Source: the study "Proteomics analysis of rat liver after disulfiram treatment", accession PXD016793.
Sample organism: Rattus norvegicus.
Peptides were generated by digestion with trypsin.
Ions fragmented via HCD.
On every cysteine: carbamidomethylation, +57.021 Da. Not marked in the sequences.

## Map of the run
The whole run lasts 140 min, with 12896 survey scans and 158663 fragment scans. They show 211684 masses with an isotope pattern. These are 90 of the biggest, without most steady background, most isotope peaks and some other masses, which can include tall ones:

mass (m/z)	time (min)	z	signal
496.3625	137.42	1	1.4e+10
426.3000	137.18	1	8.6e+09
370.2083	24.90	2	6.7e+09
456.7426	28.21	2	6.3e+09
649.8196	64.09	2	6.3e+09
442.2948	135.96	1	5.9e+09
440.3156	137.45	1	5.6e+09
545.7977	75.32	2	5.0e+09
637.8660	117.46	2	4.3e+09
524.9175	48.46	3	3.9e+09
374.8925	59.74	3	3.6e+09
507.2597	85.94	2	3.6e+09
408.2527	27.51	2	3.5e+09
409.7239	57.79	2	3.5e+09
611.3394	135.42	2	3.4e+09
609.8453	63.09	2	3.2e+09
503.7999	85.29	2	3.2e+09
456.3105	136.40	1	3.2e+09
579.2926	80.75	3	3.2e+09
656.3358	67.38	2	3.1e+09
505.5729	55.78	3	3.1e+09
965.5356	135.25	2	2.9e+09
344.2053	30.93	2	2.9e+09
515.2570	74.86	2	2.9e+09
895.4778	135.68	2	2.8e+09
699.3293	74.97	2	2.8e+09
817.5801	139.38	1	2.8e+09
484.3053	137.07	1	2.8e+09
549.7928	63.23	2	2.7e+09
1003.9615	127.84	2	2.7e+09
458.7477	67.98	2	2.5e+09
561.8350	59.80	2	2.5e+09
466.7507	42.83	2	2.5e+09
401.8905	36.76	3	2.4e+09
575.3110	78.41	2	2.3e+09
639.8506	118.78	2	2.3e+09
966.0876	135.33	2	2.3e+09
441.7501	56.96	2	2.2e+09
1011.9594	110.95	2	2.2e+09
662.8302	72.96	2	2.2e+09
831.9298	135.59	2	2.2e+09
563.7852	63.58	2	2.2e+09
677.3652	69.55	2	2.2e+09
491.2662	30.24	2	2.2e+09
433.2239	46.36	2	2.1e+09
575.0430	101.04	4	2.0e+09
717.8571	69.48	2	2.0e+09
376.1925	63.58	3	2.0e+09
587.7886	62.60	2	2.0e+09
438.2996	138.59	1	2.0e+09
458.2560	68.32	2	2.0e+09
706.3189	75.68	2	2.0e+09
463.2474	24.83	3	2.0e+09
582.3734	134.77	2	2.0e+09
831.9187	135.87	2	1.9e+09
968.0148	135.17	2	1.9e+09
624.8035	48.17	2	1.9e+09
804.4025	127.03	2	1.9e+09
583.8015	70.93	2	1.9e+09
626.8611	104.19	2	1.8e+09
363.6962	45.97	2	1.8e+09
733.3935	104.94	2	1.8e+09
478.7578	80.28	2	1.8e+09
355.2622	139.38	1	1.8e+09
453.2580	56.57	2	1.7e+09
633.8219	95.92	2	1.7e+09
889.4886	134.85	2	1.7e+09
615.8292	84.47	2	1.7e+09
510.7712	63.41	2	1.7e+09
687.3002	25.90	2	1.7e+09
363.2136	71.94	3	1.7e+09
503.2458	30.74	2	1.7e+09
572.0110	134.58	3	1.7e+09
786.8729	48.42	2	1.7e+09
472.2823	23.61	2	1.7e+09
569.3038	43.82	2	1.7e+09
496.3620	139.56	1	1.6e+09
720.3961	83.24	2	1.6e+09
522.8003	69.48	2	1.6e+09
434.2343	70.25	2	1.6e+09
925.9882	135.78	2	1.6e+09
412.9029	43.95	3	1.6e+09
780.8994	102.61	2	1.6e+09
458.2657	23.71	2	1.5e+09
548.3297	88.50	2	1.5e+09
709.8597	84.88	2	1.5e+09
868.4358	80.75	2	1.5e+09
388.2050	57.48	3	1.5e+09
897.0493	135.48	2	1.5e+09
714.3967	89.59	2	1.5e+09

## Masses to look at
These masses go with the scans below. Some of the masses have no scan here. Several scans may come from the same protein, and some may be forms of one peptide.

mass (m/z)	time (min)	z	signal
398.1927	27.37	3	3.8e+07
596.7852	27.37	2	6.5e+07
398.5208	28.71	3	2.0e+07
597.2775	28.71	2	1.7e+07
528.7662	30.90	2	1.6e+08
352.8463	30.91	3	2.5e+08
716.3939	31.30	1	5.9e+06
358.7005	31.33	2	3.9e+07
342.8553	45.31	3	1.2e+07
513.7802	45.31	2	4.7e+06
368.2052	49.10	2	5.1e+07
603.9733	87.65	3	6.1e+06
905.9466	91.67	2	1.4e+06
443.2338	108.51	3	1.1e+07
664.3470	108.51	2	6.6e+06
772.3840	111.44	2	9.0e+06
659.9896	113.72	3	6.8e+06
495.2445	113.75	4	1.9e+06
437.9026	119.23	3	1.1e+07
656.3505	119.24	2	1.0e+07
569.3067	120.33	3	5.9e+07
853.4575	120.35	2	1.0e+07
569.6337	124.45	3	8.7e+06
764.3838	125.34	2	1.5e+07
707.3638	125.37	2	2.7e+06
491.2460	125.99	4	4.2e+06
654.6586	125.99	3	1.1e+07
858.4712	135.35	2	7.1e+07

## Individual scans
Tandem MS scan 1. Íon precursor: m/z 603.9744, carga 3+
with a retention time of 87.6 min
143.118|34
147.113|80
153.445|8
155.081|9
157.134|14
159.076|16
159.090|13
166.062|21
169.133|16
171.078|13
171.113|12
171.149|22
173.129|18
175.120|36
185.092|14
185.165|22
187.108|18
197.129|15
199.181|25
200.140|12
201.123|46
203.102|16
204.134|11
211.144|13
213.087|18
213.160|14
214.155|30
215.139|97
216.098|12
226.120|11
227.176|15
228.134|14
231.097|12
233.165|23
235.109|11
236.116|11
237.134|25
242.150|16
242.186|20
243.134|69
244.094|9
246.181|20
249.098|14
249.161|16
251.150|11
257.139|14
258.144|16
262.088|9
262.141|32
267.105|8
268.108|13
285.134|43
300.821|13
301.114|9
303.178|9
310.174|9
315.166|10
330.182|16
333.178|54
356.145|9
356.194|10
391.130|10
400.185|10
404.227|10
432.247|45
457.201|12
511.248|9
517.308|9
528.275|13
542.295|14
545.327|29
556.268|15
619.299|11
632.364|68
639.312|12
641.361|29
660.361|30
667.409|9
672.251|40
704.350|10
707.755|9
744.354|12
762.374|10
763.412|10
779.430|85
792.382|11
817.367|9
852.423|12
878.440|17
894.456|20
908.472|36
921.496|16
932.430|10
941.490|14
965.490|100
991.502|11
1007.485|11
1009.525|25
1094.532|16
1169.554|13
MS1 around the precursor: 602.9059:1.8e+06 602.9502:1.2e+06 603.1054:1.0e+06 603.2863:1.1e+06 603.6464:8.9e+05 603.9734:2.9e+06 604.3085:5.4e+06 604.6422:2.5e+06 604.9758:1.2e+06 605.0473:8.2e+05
Interpretation: IKENGVCTEFSLVADK
Probability: 99%
From: a variant or close relative of Major urinary protein (P02761)
Fragment annotation: {"y1": 147.113, "y2": 262.141, "y3": 333.178, "y4": 432.247, "y5": 545.327, "y6": 632.364, "y7": 779.430, "y8": 908.472, "y9": 1009.525, "y10": 1169.554, "b2": 242.186, "b5": 542.295, "b6": 641.361, "y3-H2O": 315.166, "y9-H2O": 991.502, "internal-ENG": 301.114, "internal-CTE": 391.130, "internal-ENGV": 400.185}

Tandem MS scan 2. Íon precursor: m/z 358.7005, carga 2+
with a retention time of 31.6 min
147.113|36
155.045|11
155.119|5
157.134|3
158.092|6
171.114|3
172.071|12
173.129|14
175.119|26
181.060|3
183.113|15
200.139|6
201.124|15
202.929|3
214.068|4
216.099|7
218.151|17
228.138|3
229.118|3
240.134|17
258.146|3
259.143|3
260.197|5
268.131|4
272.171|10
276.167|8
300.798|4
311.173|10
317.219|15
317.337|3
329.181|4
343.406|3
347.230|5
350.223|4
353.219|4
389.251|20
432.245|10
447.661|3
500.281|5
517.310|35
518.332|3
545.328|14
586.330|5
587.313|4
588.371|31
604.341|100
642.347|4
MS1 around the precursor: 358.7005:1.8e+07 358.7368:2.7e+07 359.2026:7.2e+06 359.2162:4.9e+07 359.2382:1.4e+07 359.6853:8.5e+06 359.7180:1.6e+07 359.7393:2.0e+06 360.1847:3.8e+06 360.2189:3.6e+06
Interpretation: GNLDVAK
Probability: 98%
From: Major urinary protein (P02761)
Fragment annotation: {"y1": 147.113, "y2": 218.151, "y3": 317.219, "y4": 432.245, "y5": 545.328, "b2": 172.071, "y2-H2O": 200.139, "y2-NH3": 201.124, "y6-NH3": 642.347, "b2-NH3": 155.045, "b3-NH3": 268.131}

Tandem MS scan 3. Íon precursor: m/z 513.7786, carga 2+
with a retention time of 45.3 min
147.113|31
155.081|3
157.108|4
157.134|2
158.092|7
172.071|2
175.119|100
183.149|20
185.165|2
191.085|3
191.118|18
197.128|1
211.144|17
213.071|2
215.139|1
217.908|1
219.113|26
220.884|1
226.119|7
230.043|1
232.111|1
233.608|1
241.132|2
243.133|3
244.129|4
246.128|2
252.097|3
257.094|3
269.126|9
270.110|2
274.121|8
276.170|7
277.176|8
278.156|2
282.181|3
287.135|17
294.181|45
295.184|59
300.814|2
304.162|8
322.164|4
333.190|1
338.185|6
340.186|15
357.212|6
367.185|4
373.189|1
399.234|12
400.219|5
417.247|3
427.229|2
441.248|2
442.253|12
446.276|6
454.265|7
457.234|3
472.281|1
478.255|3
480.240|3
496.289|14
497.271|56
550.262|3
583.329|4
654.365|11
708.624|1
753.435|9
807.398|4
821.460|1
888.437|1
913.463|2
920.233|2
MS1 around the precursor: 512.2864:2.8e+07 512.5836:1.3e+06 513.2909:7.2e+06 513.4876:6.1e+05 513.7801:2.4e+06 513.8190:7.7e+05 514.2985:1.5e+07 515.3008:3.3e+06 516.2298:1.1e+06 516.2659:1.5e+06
Interpretation: LCVAHGITR
Probability: 99%
From: a variant or close relative of Major urinary protein (P02761)
Fragment annotation: {"y1": 175.119, "y4": 446.276, "y5": 583.329, "y6": 654.365, "y7": 753.435, "y8": 913.463, "y8 2+": 457.234, "b2": 274.121, "b3": 373.189, "y1-H2O": 157.108, "y1-NH3": 158.092, "a2": 246.128}

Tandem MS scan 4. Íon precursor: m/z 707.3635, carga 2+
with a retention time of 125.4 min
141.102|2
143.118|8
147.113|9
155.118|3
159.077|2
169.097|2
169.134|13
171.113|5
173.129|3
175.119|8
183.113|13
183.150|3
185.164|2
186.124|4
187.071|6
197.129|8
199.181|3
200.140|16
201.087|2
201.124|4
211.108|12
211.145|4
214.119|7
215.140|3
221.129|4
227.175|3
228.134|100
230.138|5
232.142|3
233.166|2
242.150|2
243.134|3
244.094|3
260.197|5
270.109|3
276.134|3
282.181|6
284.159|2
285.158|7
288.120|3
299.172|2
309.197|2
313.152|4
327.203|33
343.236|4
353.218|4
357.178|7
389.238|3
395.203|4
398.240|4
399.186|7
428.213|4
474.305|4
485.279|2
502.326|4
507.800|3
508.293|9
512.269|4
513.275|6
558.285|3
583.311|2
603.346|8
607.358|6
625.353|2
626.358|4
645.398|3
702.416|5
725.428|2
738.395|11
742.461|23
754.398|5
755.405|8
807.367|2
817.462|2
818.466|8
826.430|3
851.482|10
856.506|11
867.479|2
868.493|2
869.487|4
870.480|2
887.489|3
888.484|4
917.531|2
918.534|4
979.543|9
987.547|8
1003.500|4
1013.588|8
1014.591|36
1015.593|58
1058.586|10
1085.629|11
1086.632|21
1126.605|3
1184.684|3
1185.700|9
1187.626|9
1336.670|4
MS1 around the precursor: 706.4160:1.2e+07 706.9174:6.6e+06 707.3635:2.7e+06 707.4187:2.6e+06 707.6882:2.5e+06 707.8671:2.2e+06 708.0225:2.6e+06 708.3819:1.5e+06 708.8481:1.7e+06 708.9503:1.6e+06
Interpretation: GETFQLMVLYGR
Probability: 90%
From: Major urinary protein (P02761)
Fragment annotation: {"y1": 175.119, "y2": 232.142, "y3": 395.203, "y4": 508.293, "y5": 607.358, "y6": 738.395, "y7": 851.482, "y8": 979.543, "y9": 1126.605, "b2": 187.071, "b3": 288.120, "b7": 807.367, "b3-H2O": 270.109, "a2": 159.077}

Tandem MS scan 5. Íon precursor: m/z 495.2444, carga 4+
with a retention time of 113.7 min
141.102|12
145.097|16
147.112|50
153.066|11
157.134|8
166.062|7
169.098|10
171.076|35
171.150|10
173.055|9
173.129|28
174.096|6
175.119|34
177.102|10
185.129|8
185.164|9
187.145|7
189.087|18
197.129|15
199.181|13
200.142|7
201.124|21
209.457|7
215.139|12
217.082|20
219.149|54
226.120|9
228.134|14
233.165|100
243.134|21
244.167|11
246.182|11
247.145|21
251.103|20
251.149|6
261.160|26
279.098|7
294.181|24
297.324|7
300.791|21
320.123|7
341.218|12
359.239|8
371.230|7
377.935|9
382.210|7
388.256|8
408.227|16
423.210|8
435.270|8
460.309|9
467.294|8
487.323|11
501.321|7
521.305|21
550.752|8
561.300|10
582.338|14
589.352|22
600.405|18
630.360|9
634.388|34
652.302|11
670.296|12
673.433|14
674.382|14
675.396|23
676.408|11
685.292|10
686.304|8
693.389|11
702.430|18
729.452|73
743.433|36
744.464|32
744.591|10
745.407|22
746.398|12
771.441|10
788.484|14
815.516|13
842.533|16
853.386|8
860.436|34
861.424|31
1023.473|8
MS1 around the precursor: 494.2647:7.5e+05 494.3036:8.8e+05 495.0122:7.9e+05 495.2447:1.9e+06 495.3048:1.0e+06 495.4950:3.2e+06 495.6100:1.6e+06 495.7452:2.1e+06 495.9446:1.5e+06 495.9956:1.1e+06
Interpretation: TDYDRYVM[+15.9949]FHLINFK
Probability: 99%
From: Major urinary protein (P02761)
Fragment annotation: {"y1": 147.112, "y2": 294.181, "y3": 408.227, "y4": 521.305, "y4 2+": 261.160, "y5": 634.388, "y6": 771.441, "b2": 217.082, "a2": 189.087}

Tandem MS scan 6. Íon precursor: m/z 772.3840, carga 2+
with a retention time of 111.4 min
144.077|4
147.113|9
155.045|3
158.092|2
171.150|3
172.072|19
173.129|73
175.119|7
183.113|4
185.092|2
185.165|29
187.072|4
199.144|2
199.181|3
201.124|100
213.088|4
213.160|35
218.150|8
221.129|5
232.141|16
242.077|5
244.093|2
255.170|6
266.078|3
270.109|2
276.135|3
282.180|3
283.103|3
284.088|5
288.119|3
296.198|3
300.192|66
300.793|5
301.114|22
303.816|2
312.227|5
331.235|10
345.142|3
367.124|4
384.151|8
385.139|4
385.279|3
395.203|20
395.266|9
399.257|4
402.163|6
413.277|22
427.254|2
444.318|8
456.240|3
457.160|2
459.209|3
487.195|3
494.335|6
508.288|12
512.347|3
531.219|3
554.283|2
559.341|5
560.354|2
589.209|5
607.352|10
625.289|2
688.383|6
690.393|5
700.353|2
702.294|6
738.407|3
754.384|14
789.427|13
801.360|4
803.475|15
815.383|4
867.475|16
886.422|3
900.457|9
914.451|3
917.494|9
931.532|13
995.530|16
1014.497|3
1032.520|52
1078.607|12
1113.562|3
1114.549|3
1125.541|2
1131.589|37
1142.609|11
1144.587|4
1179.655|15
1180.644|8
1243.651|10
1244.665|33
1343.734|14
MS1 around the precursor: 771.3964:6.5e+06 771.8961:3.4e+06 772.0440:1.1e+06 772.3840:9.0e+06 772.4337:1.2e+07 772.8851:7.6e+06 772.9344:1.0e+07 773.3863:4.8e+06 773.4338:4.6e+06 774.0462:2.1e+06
Relative to scan 4, this peptide measures about 130.04 Da heavier. The peaks in common include scan 4's y1, y2, y3, y4 and y5.
Interpretation: NGETFQLM[+15.9949]VLYGR
Probability: 99%
From: Major urinary protein (P02761)
Fragment annotation: {"y1": 175.119, "y2": 232.141, "y3": 395.203, "y4": 508.288, "y5": 607.352, "y6": 754.384, "y7": 867.475, "y8": 995.530, "y9": 1142.609, "y10": 1243.651, "b2": 172.072, "b3": 301.114, "b4": 402.163, "y1-NH3": 158.092, "y6-CH4SO": 690.393, "y7-CH4SO": 803.475, "y8-CH4SO": 931.532, "y9-CH4SO": 1078.607, "y10-CH4SO": 1179.655, "b2-NH3": 155.045, "b3-H2O": 283.103, "b3-NH3": 284.088, "b4-H2O": 384.151, "b4-NH3": 385.139, "b5-H2O": 531.219, "a2": 144.077, "internal-GET-H2O": 270.109, "internal-GET": 288.119}

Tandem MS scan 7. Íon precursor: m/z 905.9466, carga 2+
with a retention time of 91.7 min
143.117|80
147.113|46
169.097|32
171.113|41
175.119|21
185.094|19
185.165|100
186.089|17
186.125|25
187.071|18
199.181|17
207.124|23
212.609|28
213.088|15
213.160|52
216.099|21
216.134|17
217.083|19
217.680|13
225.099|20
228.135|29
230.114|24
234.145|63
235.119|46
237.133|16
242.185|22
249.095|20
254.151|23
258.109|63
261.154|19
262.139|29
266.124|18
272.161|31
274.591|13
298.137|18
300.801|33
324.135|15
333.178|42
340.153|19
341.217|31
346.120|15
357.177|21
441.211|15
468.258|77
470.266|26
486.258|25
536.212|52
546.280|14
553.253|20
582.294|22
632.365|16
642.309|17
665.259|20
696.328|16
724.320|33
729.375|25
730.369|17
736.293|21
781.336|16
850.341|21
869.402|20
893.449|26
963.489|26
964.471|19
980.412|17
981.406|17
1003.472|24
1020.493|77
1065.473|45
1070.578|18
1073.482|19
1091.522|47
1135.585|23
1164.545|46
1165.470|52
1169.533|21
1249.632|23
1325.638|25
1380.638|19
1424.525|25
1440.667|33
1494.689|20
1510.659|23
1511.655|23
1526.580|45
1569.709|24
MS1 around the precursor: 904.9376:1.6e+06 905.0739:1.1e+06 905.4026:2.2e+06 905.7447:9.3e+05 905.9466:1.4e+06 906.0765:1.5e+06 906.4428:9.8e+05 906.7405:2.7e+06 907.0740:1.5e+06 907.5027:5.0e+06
Compared with scan 1, the neutral mass is about 0.98 Da heavier. Shared peaks include that scan's b2, y1, y2, y3, y6 and y10.
Interpretation: IKEN[+0.9840]GVCTEFSLVADK
Probability: 85%
From: a variant or close relative of Major urinary protein (P02761)
Fragment annotation: {"y1": 147.113, "y2": 262.139, "y3": 333.178, "y6": 632.365, "y10": 1169.533, "y12": 1325.638, "y13": 1440.667, "y14": 1569.709, "b2": 242.185, "b4": 486.258}

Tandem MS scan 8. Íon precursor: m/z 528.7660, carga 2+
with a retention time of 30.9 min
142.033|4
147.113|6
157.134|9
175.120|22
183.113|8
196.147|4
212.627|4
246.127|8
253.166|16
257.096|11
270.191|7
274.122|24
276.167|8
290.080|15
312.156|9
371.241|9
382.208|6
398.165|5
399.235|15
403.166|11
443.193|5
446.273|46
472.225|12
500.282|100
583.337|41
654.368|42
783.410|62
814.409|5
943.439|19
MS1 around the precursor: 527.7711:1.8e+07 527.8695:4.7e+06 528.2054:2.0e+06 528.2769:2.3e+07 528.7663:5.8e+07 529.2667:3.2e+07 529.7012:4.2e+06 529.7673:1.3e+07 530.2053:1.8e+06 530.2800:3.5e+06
Interpretation: LCEAHGITR
Probability: 99%
From: Major urinary protein (P02761)
Fragment annotation: {"y1": 175.120, "y2": 276.167, "y4": 446.273, "y5": 583.337, "y6": 654.368, "y7": 783.410, "y8": 943.439, "y8 2+": 472.225, "b2": 274.122, "b3": 403.166, "y3-H2O": 371.241, "a2": 246.127, "internal-CE": 290.080}

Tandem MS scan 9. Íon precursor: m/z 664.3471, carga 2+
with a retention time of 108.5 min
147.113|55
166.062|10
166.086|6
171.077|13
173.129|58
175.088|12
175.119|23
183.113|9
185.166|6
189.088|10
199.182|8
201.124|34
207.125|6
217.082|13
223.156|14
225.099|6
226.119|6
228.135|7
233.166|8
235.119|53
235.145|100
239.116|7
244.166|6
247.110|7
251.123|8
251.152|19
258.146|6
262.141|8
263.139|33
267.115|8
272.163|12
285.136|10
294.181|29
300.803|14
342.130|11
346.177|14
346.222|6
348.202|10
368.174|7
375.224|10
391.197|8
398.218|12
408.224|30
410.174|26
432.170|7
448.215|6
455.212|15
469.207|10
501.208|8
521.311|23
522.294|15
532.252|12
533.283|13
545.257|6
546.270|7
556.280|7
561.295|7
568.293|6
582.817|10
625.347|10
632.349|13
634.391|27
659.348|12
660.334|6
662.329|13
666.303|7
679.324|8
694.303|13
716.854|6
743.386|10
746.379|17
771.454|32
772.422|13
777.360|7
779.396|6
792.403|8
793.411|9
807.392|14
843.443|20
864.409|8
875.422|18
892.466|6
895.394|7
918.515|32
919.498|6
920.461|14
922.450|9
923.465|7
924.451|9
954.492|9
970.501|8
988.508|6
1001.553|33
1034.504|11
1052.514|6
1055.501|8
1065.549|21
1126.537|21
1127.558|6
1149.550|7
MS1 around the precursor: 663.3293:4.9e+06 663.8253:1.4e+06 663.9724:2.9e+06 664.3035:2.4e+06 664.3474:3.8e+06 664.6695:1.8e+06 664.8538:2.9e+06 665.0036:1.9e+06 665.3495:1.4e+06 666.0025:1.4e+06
Against scan 5, this peptide measures about 650.27 Da lighter. Recurring here: scan 5's y1, y2, y3, y4, y5 and y6.
Interpretation: YVM[+15.9949]FHLINFK
Probability: 99%
From: Major urinary protein (P02761)
Fragment annotation: {"y1": 147.113, "y2": 294.181, "y3": 408.224, "y4": 521.311, "y5": 634.391, "y6": 771.454, "y7": 918.515, "y8": 1065.549, "y8 2+": 533.283, "y9 2+": 582.817, "b2": 263.139, "b3": 410.174, "b5": 694.303, "b6": 807.392, "b7": 920.461, "b8": 1034.504, "y3-NH3": 391.197, "y8-CH4SO": 1001.553, "b3-CH4SO": 346.177, "b6-CH4SO": 743.386, "a2": 235.145, "a5": 666.303, "a6": 779.396, "prec-CH4SO 2+": 632.349, "internal-FHL": 398.218, "internal-M[+15.9949]FH": 432.170, "internal-M[+15.9949]FHL": 545.257}

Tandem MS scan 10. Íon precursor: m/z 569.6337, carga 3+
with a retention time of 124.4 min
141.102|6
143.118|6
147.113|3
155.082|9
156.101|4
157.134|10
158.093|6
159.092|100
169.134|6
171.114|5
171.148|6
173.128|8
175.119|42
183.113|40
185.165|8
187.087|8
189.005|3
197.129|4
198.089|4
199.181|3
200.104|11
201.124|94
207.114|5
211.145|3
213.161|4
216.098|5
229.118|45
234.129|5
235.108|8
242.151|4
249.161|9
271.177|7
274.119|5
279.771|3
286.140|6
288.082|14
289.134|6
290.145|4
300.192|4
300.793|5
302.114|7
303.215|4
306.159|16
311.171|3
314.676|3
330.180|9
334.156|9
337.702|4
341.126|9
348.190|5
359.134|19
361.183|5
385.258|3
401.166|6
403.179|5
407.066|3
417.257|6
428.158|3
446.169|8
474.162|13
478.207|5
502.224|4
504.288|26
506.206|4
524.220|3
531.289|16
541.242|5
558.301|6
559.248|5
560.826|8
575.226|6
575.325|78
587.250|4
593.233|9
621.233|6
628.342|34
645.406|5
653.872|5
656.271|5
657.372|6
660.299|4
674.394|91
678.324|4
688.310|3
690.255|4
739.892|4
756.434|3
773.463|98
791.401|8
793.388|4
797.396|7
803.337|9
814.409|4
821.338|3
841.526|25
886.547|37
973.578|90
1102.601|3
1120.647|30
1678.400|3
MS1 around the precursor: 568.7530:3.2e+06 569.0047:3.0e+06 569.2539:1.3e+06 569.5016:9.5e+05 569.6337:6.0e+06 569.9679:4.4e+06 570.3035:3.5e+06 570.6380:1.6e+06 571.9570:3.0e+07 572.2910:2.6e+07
Interpretation: LN[+0.9840]GDWFSIVVASNKR
Probability: 99%
From: Major urinary protein (P02761)
Fragment annotation: {"y1": 175.119, "y2": 303.215, "y3": 417.257, "y4": 504.288, "y5": 575.325, "y6": 674.394, "y6 2+": 337.702, "y7": 773.463, "y8": 886.547, "y9": 973.578, "y10": 1120.647, "y10 2+": 560.826, "y11 2+": 653.872, "y13 2+": 739.892, "y14 2+": 797.396, "b2": 229.118, "b3": 286.140, "b4": 401.166, "b5": 587.250, "b7": 821.338, "y1-NH3": 158.093, "y5-NH3": 558.301, "y6-NH3": 657.372, "y7-NH3": 756.434, "b7-H2O": 803.337, "a2": 201.124, "a5": 559.248, "internal-VA-CO": 143.118, "internal-VA": 171.114, "internal-IV-CO": 185.165, "internal-FS-CO": 207.114, "internal-IV": 213.161, "internal-FS": 235.108, "internal-DW-CO": 274.119, "internal-N[+0.9840]GD": 288.082, "internal-SIV": 300.192, "internal-DW": 302.114, "internal-WF-CO": 306.159, "internal-SNK": 330.180, "internal-WF": 334.156, "internal-FSI": 348.190, "internal-GDW": 359.134, "internal-N[+0.9840]GDW": 474.162, "internal-GDWF": 506.206, "imm W": 159.092}

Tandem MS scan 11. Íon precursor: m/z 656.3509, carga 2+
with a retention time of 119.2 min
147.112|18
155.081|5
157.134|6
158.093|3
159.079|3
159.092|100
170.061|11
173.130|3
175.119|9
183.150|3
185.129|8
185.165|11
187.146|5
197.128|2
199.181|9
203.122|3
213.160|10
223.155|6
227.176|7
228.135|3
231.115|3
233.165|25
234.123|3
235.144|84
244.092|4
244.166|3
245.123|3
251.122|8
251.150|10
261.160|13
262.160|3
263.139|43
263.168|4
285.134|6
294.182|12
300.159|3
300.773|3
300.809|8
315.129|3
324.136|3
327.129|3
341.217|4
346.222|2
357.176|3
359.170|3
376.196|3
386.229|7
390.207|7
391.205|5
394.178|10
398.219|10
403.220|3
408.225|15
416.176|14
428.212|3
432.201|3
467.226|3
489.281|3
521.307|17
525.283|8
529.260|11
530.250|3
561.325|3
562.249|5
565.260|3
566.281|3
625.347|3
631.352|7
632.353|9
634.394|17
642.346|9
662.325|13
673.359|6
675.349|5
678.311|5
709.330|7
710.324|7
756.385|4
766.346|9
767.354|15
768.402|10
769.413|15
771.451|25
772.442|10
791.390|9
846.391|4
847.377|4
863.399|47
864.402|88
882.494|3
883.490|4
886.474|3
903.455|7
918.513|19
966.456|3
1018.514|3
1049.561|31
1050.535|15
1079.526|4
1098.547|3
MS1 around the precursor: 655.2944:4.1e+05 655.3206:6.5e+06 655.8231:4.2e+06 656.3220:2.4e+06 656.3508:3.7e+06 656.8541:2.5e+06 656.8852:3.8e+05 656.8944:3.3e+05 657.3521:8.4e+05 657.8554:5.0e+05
Relative to scan 9, this peptide measures about 15.99 Da lighter. The peaks in common include that scan's b2, y1, y2, y3, y4, y5, y6 and y7. Shifted by that mass: scan 9's b3 to 394.178, b5 to 678.311, b6 to 791.390, b8 to 1018.514, y8 to 1049.561.
Interpretation: YVMFHLINFK
Probability: 99%
From: Major urinary protein (P02761)
Fragment annotation: {"y1": 147.112, "y2": 294.182, "y3": 408.225, "y4": 521.307, "y5": 634.394, "y6": 771.451, "y6 2+": 386.229, "y7": 918.513, "y8": 1049.561, "y8 2+": 525.283, "b2": 263.139, "b3": 394.178, "b5": 678.311, "b6": 791.390, "b8": 1018.514, "b7-H2O": 886.474, "a2": 235.144, "internal-LIN": 341.217, "internal-FHL": 398.219, "internal-MFH": 416.176, "internal-MFHL": 529.260}
Probably co-isolated: FLWPGFGENSR, charge 2, m/z 655.32; its peaks: y1 175.119, b2 261.160, y3 376.196, y6 709.330, y7 766.346, y8 863.399

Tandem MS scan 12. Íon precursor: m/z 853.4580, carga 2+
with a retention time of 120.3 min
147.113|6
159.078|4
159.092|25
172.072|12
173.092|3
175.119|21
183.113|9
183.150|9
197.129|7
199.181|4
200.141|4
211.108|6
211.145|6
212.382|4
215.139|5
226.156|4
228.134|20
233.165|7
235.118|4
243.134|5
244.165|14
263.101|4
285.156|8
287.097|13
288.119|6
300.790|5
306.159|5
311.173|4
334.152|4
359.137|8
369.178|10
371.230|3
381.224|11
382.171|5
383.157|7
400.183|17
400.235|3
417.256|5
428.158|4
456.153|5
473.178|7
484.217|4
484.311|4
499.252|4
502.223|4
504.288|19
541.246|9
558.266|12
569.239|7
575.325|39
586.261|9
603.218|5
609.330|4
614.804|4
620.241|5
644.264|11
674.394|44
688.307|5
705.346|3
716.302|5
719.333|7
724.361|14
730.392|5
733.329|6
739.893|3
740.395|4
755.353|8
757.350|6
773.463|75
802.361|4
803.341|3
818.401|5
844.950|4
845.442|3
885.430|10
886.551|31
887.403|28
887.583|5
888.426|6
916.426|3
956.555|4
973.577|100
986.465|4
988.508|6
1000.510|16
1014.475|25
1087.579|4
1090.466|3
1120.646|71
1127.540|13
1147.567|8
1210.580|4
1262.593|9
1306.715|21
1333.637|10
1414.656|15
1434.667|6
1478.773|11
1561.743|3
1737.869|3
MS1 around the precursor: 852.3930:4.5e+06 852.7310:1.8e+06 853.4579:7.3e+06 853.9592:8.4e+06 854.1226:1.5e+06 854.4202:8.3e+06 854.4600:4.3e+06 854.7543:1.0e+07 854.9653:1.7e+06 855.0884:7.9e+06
Relative to scan 10, this peptide measures about 0.98 Da lighter. Shared peaks include that scan's y4, y5, y6, y7, y8, y9, y10 and y13 2+. Moved by the same mass: scan 10's b2 to 228.134, b3 to 285.156, b4 to 400.183, b5 to 586.261.
Interpretation: LNGDWFSIVVASNKR
Probability: 98%
From: Major urinary protein (P02761)
Fragment annotation: {"y1": 175.119, "y3": 417.256, "y4": 504.288, "y5": 575.325, "y6": 674.394, "y7": 773.463, "y8": 886.551, "y9": 973.577, "y10": 1120.646, "y11": 1306.715, "y13": 1478.773, "y13 2+": 739.893, "b2": 228.134, "b3": 285.156, "b4": 400.183, "b5": 586.261, "b6": 733.329, "y3-NH3": 400.235, "y9-NH3": 956.555, "b2-NH3": 211.108, "b4-H2O": 382.171, "b4-NH3": 383.157, "b5-NH3": 569.239, "b6-NH3": 716.302, "b7-NH3": 803.341, "b8-NH3": 916.426, "a2": 200.141, "a5": 558.266, "internal-NG": 172.072, "internal-NGD": 287.097, "internal-GDW": 359.137, "internal-NGDW": 473.178, "imm W": 159.092, "y13 2+ M+1": 740.395}
Probably co-isolated: KIEIDNGDELTADFLYDEVHPK, charge 3, m/z 854.42; its peaks: y1 147.113, y2 244.165, b3 371.230, y3 381.224, b4 484.311, y6 724.361, b8 885.430, y8 1000.510, b9 1014.475, y11 1333.637, b14 1561.743

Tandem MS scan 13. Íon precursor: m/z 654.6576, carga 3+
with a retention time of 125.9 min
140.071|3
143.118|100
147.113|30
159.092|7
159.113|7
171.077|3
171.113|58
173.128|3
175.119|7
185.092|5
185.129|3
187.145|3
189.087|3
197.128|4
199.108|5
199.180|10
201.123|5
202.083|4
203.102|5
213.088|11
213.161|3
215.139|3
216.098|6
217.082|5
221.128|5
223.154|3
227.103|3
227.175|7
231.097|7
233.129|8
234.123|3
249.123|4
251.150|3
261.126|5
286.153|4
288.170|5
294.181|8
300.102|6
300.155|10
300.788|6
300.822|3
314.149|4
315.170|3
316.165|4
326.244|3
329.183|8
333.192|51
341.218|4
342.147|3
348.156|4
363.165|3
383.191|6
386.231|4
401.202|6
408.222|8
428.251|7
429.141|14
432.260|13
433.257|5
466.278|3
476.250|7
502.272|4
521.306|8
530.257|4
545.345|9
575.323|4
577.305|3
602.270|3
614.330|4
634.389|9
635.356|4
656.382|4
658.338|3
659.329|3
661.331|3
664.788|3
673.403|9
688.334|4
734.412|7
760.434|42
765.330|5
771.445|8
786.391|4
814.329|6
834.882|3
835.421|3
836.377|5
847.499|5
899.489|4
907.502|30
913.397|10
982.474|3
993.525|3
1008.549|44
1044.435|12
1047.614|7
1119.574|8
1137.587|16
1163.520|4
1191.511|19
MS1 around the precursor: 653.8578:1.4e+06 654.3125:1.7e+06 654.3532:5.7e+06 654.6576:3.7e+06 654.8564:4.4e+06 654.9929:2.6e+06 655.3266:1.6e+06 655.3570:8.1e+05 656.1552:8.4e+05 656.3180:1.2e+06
Compared with scan 5, the neutral mass is about 16.00 Da lighter. Shared peaks include that scan's b2, y1, y2, y3, y4, y5 and y6.
Interpretation: TDYDRYVMFHLINFK
Probability: 99%
From: Major urinary protein (P02761)
Fragment annotation: {"y1": 147.113, "y2": 294.181, "y3": 408.222, "y4": 521.306, "y5": 634.389, "y6": 771.445, "y6 2+": 386.231, "y11 2+": 734.412, "b2": 217.082, "b6": 814.329, "b7": 913.397, "b8": 1044.435, "b9": 1191.511, "b10 2+": 664.788, "b13 2+": 834.882, "a2": 189.087, "a9": 1163.520}

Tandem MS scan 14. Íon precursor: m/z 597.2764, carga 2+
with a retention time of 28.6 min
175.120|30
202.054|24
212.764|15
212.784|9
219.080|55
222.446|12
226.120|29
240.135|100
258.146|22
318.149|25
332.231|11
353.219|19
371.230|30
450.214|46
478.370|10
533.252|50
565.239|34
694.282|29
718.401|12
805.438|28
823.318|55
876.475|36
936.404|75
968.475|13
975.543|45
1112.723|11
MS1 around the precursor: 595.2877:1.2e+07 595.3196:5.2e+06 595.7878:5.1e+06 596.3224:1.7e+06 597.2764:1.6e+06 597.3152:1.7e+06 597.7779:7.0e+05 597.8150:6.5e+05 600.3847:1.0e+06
Interpretation: EKIEEN[+0.9840]GSMR
Probability: 99%
From: Major urinary protein (P02761)
Fragment annotation: {"y1": 175.120, "y4": 450.214, "y5": 565.239, "y6": 694.282, "y7": 823.318, "y8": 936.404, "b2": 258.146, "b3": 371.230, "b2-H2O": 240.135, "b3-H2O": 353.219, "internal-SM": 219.080}

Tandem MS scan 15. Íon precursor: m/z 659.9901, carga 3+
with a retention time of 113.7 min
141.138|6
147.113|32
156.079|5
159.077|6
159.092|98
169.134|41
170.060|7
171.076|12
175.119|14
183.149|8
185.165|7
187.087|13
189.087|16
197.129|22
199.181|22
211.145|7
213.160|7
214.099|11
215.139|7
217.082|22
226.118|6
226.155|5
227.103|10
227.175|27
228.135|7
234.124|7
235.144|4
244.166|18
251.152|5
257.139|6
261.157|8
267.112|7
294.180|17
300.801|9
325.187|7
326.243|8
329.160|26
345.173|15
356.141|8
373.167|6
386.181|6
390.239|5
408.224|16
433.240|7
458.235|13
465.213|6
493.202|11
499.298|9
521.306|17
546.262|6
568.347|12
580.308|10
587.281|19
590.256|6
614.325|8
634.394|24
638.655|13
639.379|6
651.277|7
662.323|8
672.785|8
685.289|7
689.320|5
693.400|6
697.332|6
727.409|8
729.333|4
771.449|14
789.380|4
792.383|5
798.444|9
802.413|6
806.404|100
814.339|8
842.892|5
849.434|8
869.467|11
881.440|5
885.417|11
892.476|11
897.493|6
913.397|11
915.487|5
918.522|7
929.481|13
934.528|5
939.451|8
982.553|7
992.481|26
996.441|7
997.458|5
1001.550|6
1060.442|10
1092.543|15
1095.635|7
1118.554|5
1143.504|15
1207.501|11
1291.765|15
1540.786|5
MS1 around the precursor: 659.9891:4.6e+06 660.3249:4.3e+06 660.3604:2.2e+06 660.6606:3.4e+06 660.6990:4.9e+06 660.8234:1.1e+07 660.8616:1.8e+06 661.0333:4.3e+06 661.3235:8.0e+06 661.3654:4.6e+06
Same neutral mass as scan 5, at another charge and at about the same time. The peaks in common include that scan's b2, y1, y2, y3, y4, y4 2+, y5 and y6.
Interpretation: TDYDRYVM[+15.9949]FHLINFK
Probability: 99%
From: Major urinary protein (P02761)
Fragment annotation: {"y1": 147.113, "y2": 294.180, "y3": 408.224, "y4": 521.306, "y4 2+": 261.157, "y5": 634.394, "y6": 771.449, "y7": 918.522, "y13 2+": 881.440, "b2": 217.082, "b5": 651.277, "b6": 814.339, "b7": 913.397, "b8": 1060.442, "b9": 1207.501, "b10 2+": 672.785, "b11 2+": 729.333, "b13 2+": 842.892, "y8-CH4SO": 1001.550, "b8-CH4SO": 996.441, "b9-CH4SO": 1143.504, "a2": 189.087, "prec-CH4SO 3+": 638.655}

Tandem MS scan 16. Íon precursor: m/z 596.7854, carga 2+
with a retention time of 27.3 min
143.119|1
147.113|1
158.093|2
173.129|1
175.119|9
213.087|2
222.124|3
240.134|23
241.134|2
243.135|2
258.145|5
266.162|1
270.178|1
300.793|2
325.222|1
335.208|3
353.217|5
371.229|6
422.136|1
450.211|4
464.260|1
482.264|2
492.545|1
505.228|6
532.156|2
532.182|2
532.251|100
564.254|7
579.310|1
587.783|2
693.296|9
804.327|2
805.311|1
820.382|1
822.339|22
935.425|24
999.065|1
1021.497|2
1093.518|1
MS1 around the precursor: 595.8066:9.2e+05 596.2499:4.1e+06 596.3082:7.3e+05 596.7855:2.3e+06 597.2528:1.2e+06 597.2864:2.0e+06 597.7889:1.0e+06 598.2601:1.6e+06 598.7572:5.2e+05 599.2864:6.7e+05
Relative to scan 14, this peptide measures about 0.98 Da lighter. The peaks in common include scan 14's b2, b3, y1 and y4. Shifted by that mass: that scan's y5 to 564.254, y6 to 693.296, y7 to 822.339, y8 to 935.425.
Interpretation: EKIEENGSMR
Probability: 99%
From: Major urinary protein (P02761)
Fragment annotation: {"y1": 175.119, "y4": 450.211, "y5": 564.254, "y6": 693.296, "y7": 822.339, "y8": 935.425, "b2": 258.145, "b3": 371.229, "y1-NH3": 158.093, "y7-H2O": 804.327, "y7-NH3": 805.311, "b2-H2O": 240.134, "b3-H2O": 353.217, "b4-H2O": 482.264, "prec-H2O 2+": 587.783, "internal-IE": 243.135}

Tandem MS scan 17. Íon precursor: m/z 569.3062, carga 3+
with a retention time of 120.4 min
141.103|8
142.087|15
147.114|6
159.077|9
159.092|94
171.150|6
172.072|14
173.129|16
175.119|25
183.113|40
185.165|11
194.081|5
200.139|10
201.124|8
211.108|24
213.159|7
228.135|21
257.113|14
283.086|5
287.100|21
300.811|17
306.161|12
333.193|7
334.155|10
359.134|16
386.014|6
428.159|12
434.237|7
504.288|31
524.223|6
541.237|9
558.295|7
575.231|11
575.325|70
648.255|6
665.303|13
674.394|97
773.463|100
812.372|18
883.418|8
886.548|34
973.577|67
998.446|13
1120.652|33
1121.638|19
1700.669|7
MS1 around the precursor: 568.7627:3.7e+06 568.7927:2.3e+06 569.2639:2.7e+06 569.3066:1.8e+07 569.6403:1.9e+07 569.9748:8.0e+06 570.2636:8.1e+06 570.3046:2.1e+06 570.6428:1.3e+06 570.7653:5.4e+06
The same neutral mass as scan 12, in a different charge state and at about the same time. Recurring here: that scan's y1, y4, y5, y6, y7, y8, y9 and y10.
Interpretation: LNGDWFSIVVASNKR
Probability: 99%
From: Major urinary protein (P02761)
Fragment annotation: {"y1": 175.119, "y4": 504.288, "y5": 575.325, "y6": 674.394, "y7": 773.463, "y8": 886.548, "y9": 973.577, "y10": 1120.652, "b2": 228.135, "y5-NH3": 558.295, "b2-NH3": 211.108, "a2": 200.139, "internal-AS": 159.077, "internal-NG": 172.072, "internal-SI-CO": 173.129, "internal-SI-H2O": 183.113, "internal-IV-CO": 185.165, "internal-SI": 201.124, "internal-IV": 213.159, "internal-NGD": 287.100, "internal-WF-CO": 306.161, "internal-WF": 334.155, "internal-GDW": 359.134, "imm W": 159.092}

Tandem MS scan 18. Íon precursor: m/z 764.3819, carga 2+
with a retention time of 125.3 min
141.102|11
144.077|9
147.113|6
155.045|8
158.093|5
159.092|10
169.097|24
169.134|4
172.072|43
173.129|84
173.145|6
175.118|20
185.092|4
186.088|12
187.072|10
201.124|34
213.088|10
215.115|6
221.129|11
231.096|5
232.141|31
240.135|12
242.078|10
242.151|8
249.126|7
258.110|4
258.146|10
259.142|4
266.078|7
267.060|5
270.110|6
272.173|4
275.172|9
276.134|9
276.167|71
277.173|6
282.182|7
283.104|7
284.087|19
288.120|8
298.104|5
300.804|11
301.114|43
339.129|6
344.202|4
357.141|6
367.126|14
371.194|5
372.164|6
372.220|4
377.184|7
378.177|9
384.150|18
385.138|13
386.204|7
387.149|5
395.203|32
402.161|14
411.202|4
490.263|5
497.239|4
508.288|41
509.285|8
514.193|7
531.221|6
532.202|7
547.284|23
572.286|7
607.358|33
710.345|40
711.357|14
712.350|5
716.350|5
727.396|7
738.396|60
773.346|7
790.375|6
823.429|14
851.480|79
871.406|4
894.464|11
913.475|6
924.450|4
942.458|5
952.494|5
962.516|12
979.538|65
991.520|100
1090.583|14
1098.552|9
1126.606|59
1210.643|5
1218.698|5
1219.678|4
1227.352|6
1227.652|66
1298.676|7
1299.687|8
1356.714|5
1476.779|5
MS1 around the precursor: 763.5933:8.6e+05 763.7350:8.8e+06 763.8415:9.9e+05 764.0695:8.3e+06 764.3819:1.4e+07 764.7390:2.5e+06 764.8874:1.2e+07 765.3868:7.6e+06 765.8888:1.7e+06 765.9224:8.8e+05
Relative to scan 6, this peptide measures about 16.00 Da lighter. Shared peaks include that scan's b2, b3, b4, y1, y2, y3, y4 and y5. Moved by the same mass: that scan's y6 to 738.396, y7 to 851.480, y8 to 979.538, y9 to 1126.606, y10 to 1227.652.
Interpretation: NGETFQLMVLYGR
Probability: 99%
From: Major urinary protein (P02761)
Fragment annotation: {"y1": 175.118, "y2": 232.141, "y3": 395.203, "y4": 508.288, "y5": 607.358, "y6": 738.396, "y7": 851.480, "y8": 979.538, "y9": 1126.606, "y10": 1227.652, "b2": 172.072, "b3": 301.114, "b4": 402.161, "b7": 790.375, "y1-NH3": 158.093, "y2-NH3": 215.115, "y3-NH3": 378.177, "y8-NH3": 962.516, "b2-NH3": 155.045, "b3-H2O": 283.104, "b3-NH3": 284.087, "b4-H2O": 384.150, "b4-NH3": 385.138, "b5-H2O": 531.221, "b5-NH3": 532.202, "b7-NH3": 773.346, "a2": 144.077, "internal-GE": 187.072, "internal-ET-H2O": 213.088, "internal-ET": 231.096, "internal-QL": 242.151, "internal-GET-H2O": 270.110, "internal-FQ": 276.134, "internal-GET": 288.120, "internal-LMV": 344.202, "internal-TFQ": 377.184}
Probably co-isolated: SLGQWLQEEKVPAIYGVDTR, charge 3, m/z 763.74; its peaks: b2 201.124, b3 258.146, y2 276.167, b4 386.204, y4 490.263, y5 547.284, b5 572.286, y6 710.345, y7 823.429, y8 894.464, y9 991.520, y10 1090.583, b11 1298.676

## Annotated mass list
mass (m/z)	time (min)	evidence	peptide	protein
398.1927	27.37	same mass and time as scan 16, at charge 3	EKIEENGSMR	Major urinary protein (P02761)
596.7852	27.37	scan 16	EKIEENGSMR	Major urinary protein (P02761)
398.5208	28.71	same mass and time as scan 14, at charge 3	EKIEEN[+0.9840]GSMR	Major urinary protein (P02761)
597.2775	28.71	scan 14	EKIEEN[+0.9840]GSMR	Major urinary protein (P02761)
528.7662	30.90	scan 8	LCEAHGITR	Major urinary protein (P02761)
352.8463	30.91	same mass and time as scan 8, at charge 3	LCEAHGITR	Major urinary protein (P02761)
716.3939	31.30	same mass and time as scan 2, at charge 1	GNLDVAK	Major urinary protein (P02761)
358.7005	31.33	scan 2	GNLDVAK	Major urinary protein (P02761)
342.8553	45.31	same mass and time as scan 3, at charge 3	LCVAHGITR	a variant or close relative of Major urinary protein (P02761)
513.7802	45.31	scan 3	LCVAHGITR	a variant or close relative of Major urinary protein (P02761)
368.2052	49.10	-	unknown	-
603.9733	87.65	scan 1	IKENGVCTEFSLVADK	a variant or close relative of Major urinary protein (P02761)
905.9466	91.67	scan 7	IKEN[+0.9840]GVCTEFSLVADK	a variant or close relative of Major urinary protein (P02761)
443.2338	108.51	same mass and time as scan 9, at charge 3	YVM[+15.9949]FHLINFK	Major urinary protein (P02761)
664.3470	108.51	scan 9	YVM[+15.9949]FHLINFK	Major urinary protein (P02761)
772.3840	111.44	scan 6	NGETFQLM[+15.9949]VLYGR	Major urinary protein (P02761)
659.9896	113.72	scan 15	TDYDRYVM[+15.9949]FHLINFK	Major urinary protein (P02761)
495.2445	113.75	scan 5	TDYDRYVM[+15.9949]FHLINFK	Major urinary protein (P02761)
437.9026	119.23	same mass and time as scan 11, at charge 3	YVMFHLINFK	Major urinary protein (P02761)
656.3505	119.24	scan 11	YVMFHLINFK	Major urinary protein (P02761)
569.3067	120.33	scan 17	LNGDWFSIVVASNKR	Major urinary protein (P02761)
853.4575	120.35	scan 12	LNGDWFSIVVASNKR	Major urinary protein (P02761)
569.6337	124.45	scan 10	LN[+0.9840]GDWFSIVVASNKR	Major urinary protein (P02761)
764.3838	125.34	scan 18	NGETFQLMVLYGR	Major urinary protein (P02761)
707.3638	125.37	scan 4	GETFQLMVLYGR	Major urinary protein (P02761)
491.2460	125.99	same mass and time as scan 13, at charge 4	TDYDRYVMFHLINFK	Major urinary protein (P02761)
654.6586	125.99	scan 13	TDYDRYVMFHLINFK	Major urinary protein (P02761)
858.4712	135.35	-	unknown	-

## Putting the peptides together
- Scans 1, 2, 3, 4, 5, 6, 7, 8, 9, 10, 11, 12, 13, 14, 15, 16, 17 and 18: 10 peptides of Major urinary protein (P02761) or of its close relatives.